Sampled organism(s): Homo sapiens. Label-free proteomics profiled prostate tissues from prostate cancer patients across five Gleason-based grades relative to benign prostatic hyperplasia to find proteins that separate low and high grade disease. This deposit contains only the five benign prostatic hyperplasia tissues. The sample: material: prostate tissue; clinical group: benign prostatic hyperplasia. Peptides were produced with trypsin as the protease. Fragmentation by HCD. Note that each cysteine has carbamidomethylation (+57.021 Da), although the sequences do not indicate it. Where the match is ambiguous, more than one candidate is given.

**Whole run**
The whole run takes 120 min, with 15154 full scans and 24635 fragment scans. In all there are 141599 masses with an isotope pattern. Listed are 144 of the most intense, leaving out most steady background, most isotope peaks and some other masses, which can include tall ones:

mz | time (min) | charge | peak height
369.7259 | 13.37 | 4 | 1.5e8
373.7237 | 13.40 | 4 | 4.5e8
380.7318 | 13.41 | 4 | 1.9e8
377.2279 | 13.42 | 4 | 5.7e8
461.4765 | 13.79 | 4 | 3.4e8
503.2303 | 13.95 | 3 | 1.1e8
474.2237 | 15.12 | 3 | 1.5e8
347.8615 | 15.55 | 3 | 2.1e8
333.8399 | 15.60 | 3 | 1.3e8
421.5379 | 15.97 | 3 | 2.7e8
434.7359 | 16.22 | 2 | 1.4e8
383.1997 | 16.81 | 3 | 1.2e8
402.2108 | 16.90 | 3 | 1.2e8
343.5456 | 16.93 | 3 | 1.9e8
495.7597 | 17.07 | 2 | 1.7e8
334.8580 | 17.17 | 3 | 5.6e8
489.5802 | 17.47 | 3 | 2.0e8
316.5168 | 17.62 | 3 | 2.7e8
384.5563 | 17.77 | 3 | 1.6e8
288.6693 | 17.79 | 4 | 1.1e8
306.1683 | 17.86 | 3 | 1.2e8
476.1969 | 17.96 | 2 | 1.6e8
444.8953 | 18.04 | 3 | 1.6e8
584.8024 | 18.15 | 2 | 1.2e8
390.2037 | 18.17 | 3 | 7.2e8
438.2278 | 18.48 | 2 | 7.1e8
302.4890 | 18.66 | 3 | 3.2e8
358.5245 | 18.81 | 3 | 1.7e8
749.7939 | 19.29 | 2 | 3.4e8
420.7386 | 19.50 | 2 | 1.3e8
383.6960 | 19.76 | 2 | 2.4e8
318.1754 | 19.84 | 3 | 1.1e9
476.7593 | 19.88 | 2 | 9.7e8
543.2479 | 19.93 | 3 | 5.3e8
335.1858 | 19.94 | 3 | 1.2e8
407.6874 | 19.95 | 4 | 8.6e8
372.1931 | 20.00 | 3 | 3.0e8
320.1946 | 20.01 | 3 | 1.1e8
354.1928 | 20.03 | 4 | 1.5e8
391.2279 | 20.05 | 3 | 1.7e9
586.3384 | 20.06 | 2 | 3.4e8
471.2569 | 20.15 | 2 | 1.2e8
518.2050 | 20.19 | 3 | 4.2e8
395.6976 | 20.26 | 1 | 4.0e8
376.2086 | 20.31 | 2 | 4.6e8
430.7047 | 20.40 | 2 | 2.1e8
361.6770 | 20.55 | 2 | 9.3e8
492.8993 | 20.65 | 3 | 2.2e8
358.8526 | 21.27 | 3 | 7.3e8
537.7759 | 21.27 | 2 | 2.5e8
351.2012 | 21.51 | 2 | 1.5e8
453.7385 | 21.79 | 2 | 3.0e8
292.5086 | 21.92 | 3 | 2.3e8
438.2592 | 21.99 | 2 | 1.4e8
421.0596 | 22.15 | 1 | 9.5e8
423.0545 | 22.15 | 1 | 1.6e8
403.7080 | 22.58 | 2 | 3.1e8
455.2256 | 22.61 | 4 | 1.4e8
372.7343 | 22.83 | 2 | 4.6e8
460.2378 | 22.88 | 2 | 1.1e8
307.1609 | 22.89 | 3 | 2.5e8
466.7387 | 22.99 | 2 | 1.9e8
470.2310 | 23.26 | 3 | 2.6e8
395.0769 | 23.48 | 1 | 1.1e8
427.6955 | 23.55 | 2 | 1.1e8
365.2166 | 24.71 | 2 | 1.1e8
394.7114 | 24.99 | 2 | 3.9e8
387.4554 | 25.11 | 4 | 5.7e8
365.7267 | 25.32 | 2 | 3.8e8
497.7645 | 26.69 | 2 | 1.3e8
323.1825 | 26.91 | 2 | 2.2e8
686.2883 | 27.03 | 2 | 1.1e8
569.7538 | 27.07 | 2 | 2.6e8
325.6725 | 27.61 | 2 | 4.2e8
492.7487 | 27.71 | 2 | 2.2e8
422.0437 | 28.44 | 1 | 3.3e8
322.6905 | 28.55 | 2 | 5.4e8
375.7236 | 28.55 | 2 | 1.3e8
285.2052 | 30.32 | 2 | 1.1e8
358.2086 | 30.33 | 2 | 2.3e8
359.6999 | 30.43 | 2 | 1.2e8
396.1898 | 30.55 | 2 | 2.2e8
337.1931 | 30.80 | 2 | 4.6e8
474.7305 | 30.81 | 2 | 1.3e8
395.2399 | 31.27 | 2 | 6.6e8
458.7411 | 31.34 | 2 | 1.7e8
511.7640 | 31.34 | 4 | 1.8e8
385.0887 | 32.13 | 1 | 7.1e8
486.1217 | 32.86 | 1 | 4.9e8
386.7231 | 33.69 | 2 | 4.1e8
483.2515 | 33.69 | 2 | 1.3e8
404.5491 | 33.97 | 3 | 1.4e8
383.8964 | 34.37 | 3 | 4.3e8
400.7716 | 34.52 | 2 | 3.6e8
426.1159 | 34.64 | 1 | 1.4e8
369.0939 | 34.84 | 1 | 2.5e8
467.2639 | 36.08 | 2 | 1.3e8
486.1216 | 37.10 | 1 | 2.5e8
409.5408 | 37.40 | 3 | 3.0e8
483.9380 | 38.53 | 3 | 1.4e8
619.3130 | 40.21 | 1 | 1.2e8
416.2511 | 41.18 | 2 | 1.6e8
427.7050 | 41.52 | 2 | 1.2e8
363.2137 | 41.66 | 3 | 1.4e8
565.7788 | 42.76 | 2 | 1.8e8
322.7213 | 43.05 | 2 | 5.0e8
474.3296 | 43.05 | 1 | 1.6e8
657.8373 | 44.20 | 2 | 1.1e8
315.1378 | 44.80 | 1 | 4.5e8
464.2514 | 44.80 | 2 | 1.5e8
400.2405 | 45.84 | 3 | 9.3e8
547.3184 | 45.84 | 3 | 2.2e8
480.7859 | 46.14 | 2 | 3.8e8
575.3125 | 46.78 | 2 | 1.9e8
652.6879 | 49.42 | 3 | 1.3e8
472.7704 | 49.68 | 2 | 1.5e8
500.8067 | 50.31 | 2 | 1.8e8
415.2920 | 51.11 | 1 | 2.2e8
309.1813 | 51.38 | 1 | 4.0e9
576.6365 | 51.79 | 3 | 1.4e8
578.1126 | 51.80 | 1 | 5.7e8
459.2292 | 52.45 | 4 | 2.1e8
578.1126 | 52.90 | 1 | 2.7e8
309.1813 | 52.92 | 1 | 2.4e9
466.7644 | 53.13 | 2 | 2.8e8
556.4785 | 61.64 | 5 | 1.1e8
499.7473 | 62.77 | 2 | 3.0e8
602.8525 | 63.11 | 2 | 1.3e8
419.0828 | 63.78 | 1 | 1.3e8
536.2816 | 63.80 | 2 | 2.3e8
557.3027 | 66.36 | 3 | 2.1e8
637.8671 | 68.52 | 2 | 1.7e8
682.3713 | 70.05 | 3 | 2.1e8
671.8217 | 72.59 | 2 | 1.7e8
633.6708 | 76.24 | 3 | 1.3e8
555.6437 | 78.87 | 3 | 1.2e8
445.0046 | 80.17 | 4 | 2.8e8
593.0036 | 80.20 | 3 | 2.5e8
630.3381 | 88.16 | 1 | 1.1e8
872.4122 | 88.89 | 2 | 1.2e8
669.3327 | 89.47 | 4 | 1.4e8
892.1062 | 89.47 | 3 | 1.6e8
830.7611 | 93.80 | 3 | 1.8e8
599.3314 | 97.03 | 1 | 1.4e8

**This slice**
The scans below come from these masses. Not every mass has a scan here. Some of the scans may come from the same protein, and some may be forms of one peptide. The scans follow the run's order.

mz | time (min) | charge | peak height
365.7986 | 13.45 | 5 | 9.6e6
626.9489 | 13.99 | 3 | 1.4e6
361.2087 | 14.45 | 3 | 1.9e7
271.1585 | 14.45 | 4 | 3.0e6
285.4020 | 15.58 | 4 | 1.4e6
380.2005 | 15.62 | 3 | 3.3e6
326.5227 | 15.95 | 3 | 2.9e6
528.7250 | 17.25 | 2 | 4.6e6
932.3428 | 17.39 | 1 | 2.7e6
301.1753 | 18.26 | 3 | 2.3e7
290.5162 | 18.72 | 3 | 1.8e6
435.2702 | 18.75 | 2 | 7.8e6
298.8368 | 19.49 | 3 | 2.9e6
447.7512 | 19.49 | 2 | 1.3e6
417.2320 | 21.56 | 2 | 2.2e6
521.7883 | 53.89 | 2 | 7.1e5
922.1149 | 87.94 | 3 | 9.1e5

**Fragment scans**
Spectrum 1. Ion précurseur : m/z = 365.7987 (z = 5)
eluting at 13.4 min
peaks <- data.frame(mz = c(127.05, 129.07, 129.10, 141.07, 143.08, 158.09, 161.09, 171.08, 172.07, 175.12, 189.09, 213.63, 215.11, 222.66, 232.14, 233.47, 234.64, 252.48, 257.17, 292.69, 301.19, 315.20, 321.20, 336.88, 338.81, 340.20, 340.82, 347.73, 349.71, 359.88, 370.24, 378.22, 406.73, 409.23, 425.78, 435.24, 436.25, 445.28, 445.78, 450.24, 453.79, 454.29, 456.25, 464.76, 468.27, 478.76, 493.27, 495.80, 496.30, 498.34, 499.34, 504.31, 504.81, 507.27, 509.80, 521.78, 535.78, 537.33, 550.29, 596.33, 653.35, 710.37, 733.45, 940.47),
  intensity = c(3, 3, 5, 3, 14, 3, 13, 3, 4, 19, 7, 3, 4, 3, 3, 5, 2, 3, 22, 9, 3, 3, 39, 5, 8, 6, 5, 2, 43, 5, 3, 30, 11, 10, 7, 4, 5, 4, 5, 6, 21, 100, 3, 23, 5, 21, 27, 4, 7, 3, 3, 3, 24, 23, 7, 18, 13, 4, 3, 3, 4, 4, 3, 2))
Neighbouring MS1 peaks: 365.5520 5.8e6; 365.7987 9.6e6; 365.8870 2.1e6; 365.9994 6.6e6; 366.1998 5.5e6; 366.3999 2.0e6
Peak assignments: no assignments
Sequence: no reliable match

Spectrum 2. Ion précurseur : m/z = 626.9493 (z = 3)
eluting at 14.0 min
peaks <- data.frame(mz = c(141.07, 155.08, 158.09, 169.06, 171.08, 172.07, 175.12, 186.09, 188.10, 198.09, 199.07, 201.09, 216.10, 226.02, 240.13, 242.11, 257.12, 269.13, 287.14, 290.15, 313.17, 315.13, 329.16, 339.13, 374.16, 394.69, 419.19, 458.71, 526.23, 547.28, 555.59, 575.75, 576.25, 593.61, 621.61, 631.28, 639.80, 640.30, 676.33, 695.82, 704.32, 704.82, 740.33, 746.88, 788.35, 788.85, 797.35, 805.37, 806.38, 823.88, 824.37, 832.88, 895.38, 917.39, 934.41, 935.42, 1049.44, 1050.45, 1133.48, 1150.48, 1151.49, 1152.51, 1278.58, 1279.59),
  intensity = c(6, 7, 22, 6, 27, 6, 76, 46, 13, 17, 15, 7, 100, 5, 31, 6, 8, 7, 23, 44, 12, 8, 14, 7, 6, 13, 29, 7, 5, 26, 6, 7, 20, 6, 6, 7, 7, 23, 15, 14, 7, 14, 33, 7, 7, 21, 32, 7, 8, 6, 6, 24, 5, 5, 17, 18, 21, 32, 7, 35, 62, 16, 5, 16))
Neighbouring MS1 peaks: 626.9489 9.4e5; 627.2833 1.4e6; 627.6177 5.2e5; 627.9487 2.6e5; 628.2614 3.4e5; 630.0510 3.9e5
Peak assignments: 175.12: y1; 290.15: y2; 419.19: y3; 547.28: y4; 676.33: y5; 805.37: y6; 934.41: y7; 1049.44: y8; 1150.48: y9; 575.75: y9^2; 1278.58: y10; 639.80: y10^2; 704.32: y11^2; 216.10: b2; 287.14: b3; 158.09: y1-17; 788.35: y6-17; 917.39: y7-17; 458.71: y7-18^2; 631.28: y10-17^2; 198.09: b2-18; 199.07: b2-17; 269.13: b3-18; 188.10: a2; 186.09: int NA; 201.09: int AE; 257.12: int ANA; 315.13: int NAE; 935.42: y7 M+1
Sequence: TNANAEKTDEEEKEDR
Reliability: secure
Close rivals: n/a

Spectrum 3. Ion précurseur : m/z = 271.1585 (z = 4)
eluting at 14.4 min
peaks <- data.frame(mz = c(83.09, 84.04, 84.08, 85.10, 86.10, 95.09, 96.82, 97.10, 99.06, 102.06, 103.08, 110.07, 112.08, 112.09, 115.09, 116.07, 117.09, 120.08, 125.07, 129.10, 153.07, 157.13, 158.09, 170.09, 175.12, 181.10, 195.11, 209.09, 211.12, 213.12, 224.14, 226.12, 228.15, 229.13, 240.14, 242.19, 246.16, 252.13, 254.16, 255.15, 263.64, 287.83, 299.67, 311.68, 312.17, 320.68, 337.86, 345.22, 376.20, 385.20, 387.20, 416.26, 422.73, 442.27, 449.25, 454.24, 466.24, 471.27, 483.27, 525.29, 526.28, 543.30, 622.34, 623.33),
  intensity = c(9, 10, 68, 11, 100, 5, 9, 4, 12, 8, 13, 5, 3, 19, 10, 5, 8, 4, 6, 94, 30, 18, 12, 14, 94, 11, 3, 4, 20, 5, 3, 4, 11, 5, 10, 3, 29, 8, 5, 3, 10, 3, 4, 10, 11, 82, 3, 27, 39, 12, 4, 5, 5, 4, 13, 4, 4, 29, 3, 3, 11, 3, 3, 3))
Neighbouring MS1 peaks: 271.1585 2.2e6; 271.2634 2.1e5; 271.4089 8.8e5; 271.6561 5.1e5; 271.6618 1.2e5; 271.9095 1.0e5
Peak assignments: 175.12: y1; 543.30: y4; 320.68: y5^2; 385.20: y6^2; 449.25: y7^2; 442.27: b4; 158.09: y1-17; 525.29: y4-18; 526.28: y4-17; 263.64: y4-17^2; 622.34: y5-18; 623.33: y5-17; 311.68: y5-18^2; 312.17: y5-17^2; 376.20: y6-18^2; 213.12: b4-17^2; 157.13: a2; 195.11: int PP; 242.19: int LK; 254.16: int PR; 466.24: int PPRD; 84.04: immonium E-18; 84.08: immonium K-17; 86.10: immonium L/I; 102.06: immonium E; 112.09: immonium R-17
Sequence: ALKEPPRDR
Reliability: secure
Close rivals: n/a

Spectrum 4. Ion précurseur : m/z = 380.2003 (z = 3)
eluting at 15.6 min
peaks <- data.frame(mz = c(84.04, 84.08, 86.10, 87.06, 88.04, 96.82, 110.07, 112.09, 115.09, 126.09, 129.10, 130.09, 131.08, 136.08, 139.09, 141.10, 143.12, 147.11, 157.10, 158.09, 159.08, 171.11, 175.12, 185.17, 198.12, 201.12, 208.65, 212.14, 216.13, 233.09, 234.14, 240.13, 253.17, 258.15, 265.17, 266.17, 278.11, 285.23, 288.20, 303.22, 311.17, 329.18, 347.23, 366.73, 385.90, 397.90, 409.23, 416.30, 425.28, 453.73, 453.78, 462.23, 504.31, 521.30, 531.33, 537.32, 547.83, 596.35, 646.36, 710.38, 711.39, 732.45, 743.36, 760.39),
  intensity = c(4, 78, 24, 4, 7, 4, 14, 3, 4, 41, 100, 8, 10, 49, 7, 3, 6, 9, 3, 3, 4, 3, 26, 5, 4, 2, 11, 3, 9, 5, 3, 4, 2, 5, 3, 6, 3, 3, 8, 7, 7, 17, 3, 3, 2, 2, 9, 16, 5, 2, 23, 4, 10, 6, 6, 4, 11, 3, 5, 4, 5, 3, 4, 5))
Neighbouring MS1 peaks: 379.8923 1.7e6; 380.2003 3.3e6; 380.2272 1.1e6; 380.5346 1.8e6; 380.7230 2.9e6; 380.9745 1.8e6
Peak assignments: 147.11: y1; 303.22: y2; 416.30: y3; 208.65: y3^2; 531.33: y4; 266.17: y4^2; 646.36: y5; 760.39: y6; 462.23: y7^2; 216.13: b2; 129.10: y1-18; 130.09: y1-17; 743.36: y6-17; 453.73: y7-17^2; 198.12: b2-18; 84.08: immonium K-17; 86.10: immonium L/I; 87.06: immonium N; 88.04: immonium D; 112.09: immonium R-17; 136.08: immonium Y
Sequence: SKYNDDIRK
Reliability: secure
Close rivals: n/a

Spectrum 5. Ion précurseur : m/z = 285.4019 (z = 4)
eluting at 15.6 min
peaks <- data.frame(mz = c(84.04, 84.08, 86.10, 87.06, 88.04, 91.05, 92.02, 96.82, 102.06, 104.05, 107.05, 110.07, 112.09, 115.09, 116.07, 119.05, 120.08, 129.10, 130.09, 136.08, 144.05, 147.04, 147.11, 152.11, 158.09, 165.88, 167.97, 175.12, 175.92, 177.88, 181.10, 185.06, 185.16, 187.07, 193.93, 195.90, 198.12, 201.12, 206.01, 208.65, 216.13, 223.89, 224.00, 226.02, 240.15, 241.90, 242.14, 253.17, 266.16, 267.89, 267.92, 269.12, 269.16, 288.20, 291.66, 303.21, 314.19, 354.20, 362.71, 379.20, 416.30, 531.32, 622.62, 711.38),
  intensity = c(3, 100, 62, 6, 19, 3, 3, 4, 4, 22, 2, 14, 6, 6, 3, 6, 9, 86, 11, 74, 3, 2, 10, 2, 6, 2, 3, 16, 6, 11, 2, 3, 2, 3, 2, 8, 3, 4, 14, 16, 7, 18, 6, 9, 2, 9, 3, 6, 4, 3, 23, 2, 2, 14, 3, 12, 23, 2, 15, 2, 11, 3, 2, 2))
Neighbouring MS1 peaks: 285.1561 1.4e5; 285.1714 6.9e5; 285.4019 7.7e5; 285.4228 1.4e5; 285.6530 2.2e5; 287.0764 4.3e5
Same neutral mass as scan 4, at another charge and at about the same time. Recurring here: that scan's b2, y1, y2, y3, y3^2, y4 and y4^2.
Peak assignments: 147.11: y1; 303.21: y2; 152.11: y2^2; 416.30: y3; 208.65: y3^2; 531.32: y4; 266.16: y4^2; 216.13: b2; 379.20: b3; 129.10: y1-18; 130.09: y1-17; 198.12: b2-18; 181.10: b3-18^2; 84.08: immonium K-17; 86.10: immonium L/I; 87.06: immonium N; 88.04: immonium D; 112.09: immonium R-17; 136.08: immonium Y
Sequence: SKYNDDIRK
Reliability: secure
Close rivals: n/a

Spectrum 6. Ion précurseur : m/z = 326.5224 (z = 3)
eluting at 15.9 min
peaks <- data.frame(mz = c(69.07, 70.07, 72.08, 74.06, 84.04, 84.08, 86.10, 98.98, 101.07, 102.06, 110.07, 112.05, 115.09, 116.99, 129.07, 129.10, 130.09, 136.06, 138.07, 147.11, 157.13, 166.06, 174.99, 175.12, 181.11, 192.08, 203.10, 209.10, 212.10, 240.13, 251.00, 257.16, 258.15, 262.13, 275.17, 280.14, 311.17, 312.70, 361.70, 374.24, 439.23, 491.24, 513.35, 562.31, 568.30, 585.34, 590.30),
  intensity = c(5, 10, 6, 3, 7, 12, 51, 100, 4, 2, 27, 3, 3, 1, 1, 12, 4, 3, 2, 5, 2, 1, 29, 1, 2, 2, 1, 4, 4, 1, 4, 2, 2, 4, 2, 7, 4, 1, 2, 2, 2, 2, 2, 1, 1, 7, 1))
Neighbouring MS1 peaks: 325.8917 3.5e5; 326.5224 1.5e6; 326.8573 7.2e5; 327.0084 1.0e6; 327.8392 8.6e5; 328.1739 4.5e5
Peak assignments: 147.11: y1; 74.06: y1^2; 275.17: y2; 374.24: y3; 585.34: y5; 361.70: y6^2; 129.10: y1-18; 130.09: y1-17; 257.16: y2-18; 258.15: y2-17; 157.13: a2; 280.14: int AAH; 311.17: int PNV; 439.23: int PNVQ; 70.07: immonium P; 72.08: immonium V; 84.04: immonium Q-17; 84.08: immonium K-17; 86.10: immonium L/I; 101.07: immonium Q; 110.07: immonium H
Sequence: IAAHPNVQK
Reliability: secure
Close rivals: n/a

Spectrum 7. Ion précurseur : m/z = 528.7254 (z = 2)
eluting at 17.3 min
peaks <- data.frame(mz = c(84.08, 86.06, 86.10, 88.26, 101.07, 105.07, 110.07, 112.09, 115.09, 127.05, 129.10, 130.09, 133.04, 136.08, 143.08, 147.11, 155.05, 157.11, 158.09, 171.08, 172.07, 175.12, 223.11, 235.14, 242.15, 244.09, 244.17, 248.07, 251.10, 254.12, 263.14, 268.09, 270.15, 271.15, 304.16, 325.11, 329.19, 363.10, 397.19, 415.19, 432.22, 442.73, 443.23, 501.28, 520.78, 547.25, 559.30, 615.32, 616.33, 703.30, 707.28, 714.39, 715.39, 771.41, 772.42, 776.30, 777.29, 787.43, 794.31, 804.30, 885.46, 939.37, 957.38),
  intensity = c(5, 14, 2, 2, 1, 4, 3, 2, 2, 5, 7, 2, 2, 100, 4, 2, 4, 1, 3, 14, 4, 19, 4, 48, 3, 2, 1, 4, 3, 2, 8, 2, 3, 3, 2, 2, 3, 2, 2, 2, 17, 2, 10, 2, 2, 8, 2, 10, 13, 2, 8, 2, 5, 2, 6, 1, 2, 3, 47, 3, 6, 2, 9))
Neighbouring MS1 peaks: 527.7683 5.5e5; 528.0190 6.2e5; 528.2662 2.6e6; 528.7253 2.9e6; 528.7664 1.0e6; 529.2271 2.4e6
Peak assignments: 175.12: y1; 304.16: y2; 432.22: y3; 547.25: y4; 707.28: y5; 794.31: y6; 957.38: y7; 263.14: b2; 157.11: y1-18; 158.09: y1-17; 415.19: y3-17; 776.30: y6-18; 777.29: y6-17; 939.37: y7-18; 235.14: a2; 223.11: int YS-28; 244.09: int DQ; 248.07: int SC; 251.10: int YS; 363.10: int SCD; 101.07: immonium Q; 112.09: immonium R-17; 133.04: immonium C(cam); 136.08: immonium Y
Sequence: VYSCDQER
Reliability: secure
Close rivals: n/a

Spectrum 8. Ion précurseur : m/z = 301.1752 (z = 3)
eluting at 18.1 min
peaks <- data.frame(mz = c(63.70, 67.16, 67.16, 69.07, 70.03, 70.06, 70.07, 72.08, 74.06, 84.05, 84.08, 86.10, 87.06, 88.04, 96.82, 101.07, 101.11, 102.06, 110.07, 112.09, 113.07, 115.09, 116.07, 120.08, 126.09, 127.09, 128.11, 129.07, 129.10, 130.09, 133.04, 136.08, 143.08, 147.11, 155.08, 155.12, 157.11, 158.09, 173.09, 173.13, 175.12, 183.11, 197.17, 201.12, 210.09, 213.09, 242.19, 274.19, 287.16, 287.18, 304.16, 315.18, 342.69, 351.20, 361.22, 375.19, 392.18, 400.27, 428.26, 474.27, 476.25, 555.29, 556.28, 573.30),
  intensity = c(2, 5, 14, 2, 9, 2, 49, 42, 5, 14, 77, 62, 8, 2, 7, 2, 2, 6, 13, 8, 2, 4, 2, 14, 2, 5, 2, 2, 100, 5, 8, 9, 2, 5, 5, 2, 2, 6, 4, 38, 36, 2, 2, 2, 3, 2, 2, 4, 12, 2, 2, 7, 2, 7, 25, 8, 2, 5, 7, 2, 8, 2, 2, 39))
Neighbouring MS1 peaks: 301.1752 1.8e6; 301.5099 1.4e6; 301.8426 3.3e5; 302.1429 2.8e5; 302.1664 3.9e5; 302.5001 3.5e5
Peak assignments: 175.12: y1; 274.19: y2; 361.22: y3; 476.25: y4; 573.30: y5; 287.16: y5^2; 351.20: y6^2; 201.12: b2; 157.11: y1-18; 158.09: y1-17; 555.29: y5-18; 556.28: y5-17; 342.69: y6-17^2; 183.11: b2-18; 173.13: a2; 213.09: int PD; 242.19: int LK; 70.07: immonium P; 72.08: immonium V; 84.08: immonium K-17; 86.10: immonium L/I; 88.04: immonium D; 101.11: immonium K; 112.09: immonium R-17
Sequence: SLKPDSVR
Reliability: secure
Close rivals: n/a

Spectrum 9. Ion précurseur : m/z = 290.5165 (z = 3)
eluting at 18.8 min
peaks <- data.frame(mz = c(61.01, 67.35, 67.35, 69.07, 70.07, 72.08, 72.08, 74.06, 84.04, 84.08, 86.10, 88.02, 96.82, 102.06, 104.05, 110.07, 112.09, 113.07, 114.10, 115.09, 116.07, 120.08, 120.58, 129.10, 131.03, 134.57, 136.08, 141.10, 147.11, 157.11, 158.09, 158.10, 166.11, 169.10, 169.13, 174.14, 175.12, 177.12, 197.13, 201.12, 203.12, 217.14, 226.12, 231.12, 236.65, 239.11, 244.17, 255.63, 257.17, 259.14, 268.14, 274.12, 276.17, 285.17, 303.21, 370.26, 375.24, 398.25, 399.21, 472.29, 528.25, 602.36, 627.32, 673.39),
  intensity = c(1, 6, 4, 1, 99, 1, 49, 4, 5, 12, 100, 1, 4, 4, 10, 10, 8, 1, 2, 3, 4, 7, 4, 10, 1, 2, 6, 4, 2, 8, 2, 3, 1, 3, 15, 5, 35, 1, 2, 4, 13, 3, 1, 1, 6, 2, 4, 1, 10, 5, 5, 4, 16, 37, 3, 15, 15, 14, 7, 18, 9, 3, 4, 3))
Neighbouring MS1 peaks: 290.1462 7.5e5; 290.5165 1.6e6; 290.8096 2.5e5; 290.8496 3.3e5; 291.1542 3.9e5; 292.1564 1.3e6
Peak assignments: 175.12: y1; 276.17: y2; 375.24: y3; 472.29: y4; 236.65: y4^2; 158.10: y4^3; 285.17: b2; 398.25: b3; 157.11: y1-18; 158.09: y1-17; 259.14: y2-17; 268.14: b2-17; 134.57: b2-17^2; 257.17: a2; 370.26: a3; 169.13: int PV-28; 197.13: int PV; 201.12: int VT; 70.07: immonium P; 72.08: immonium V; 74.06: immonium T; 84.04: immonium Q-17; 86.10: immonium L/I; 112.09: immonium R-17
Sequence: RQLPVTR
Reliability: probable
Close rivals: n/a

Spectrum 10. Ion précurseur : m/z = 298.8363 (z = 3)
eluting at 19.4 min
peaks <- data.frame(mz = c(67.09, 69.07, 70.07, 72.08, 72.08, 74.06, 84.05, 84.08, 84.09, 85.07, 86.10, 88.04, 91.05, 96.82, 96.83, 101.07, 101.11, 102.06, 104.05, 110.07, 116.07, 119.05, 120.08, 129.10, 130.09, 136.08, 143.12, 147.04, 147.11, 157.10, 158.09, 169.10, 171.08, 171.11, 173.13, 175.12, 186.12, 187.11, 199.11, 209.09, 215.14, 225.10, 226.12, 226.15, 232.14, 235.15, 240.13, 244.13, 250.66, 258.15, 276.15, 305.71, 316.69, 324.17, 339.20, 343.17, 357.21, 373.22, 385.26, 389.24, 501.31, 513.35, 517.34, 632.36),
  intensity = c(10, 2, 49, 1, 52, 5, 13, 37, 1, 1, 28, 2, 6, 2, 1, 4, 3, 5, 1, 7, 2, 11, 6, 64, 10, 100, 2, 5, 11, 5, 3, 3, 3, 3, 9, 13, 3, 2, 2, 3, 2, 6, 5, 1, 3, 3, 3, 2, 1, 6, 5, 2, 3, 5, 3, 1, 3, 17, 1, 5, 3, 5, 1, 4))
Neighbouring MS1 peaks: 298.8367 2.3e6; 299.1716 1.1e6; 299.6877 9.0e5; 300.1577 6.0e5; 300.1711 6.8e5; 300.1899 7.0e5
Peak assignments: 147.11: y1; 74.06: y1^2; 276.15: y2; 389.24: y3; 517.34: y4; 632.36: y5; 316.69: y5^2; 129.10: y1-18; 130.09: y1-17; 258.15: y2-18; 250.66: y4-17^2; 357.21: y6-18^2; 235.15: a2; 244.13: int DK; 72.08: immonium V; 84.05: immonium E-18; 84.08: immonium K-17; 86.10: immonium L/I; 88.04: immonium D; 101.11: immonium K; 102.06: immonium E; 136.08: immonium Y
Sequence: YVDKLEK
Reliability: probable
Close rivals: n/a

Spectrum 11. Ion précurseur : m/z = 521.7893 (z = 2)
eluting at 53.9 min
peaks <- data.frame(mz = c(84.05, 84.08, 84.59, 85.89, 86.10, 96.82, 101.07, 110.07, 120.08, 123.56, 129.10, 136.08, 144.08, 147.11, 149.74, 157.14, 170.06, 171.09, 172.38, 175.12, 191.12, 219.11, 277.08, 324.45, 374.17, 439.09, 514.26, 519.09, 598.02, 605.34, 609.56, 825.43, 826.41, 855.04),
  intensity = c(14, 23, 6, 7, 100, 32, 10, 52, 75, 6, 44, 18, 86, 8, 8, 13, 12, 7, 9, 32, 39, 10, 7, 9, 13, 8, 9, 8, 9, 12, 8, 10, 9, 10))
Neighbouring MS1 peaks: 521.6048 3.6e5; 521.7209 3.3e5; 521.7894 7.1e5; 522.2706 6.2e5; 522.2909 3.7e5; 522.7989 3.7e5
Peak assignments: no assignments
Sequence: not identified

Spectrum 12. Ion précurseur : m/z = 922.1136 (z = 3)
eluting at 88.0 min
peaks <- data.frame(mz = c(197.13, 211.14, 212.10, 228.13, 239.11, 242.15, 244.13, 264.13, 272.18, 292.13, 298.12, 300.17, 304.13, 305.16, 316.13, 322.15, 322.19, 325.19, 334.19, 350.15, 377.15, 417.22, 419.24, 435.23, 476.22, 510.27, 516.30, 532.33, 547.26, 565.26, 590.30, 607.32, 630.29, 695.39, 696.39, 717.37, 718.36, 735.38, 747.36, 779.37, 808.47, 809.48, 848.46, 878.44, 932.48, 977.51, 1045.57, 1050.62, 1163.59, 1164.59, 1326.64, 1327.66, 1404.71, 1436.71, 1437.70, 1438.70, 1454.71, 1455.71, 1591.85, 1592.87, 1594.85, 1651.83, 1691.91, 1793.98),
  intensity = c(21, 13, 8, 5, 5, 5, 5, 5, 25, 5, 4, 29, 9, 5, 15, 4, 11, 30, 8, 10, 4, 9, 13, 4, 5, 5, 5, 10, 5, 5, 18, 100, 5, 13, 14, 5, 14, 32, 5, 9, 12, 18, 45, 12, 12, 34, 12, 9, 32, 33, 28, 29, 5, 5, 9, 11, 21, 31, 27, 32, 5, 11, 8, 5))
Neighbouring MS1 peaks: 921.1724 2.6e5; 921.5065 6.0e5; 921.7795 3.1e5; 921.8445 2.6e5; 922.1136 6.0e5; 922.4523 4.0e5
Peak assignments: 322.19: y2; 510.27: y4; 607.32: y5; 735.38: y6; 848.46: y7; 977.51: y8; 1163.59: y9; 1454.71: y11; 565.26: b6; 305.16: y2-17; 590.30: y5-17; 717.37: y6-18; 1436.71: y11-18; 304.13: b3-18; 547.26: b6-18; 747.36: b8-18; 197.13: int PV; 228.13: int VQ; 242.15: int IQ; 244.13: int SGV; 264.13: int QY-28; 292.13: int QY; 298.12: int WE-18; 316.13: int WE; 322.15: int YW-28; 325.19: int PVQ; 350.15: int YW; 1164.59: y9 M+1; 1455.71: y11 M+1
Sequence: ASYSGVSLFSN[Deamidated]PVQYWEIQPSTFR
Reliability: uncertain
Close rivals: ASYSGVSLFSNPVQYWEIQPSTFR via the M+1 peak (outside chance); ASYSGVSLFSNPVQ[Deamidated]YWEIQPSTFR (outside chance)

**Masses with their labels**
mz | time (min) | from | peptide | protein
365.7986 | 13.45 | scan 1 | not assigned | -
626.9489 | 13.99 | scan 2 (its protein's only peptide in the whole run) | TNANAEKTDEEEKEDR | DDX19B (rests on one peptide)
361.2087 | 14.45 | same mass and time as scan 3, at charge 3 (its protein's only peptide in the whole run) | ALKEPPRDR | RPL12 (rests on one peptide)
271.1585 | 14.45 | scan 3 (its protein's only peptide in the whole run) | ALKEPPRDR | RPL12 (rests on one peptide)
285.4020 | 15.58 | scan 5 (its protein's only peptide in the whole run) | SKYNDDIRK | FIS1 (rests on one peptide)
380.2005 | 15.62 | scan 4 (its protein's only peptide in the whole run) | SKYNDDIRK | FIS1 (rests on one peptide)
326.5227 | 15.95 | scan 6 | IAAHPNVQK | UTRN
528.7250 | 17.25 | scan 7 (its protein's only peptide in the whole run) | VYSCDQER | SMOC1 (rests on one peptide)
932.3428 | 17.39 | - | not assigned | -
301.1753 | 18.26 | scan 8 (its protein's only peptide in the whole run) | SLKPDSVR | AKR7A2 (or a close relative) (rests on one peptide)
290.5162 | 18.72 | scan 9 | RQLPVTR | CAPZA1 (or a close relative)
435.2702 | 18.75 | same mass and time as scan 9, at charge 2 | RQLPVTR | CAPZA1 (or a close relative)
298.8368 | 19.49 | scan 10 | YVDKLEK | USP5
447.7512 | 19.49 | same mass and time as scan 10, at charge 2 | YVDKLEK | USP5
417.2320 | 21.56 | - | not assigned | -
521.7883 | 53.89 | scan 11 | not assigned | -
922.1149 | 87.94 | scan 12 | ASYSGVSLFSN[Deamidated]PVQYWEIQPSTFR (modification uncertain) | DCN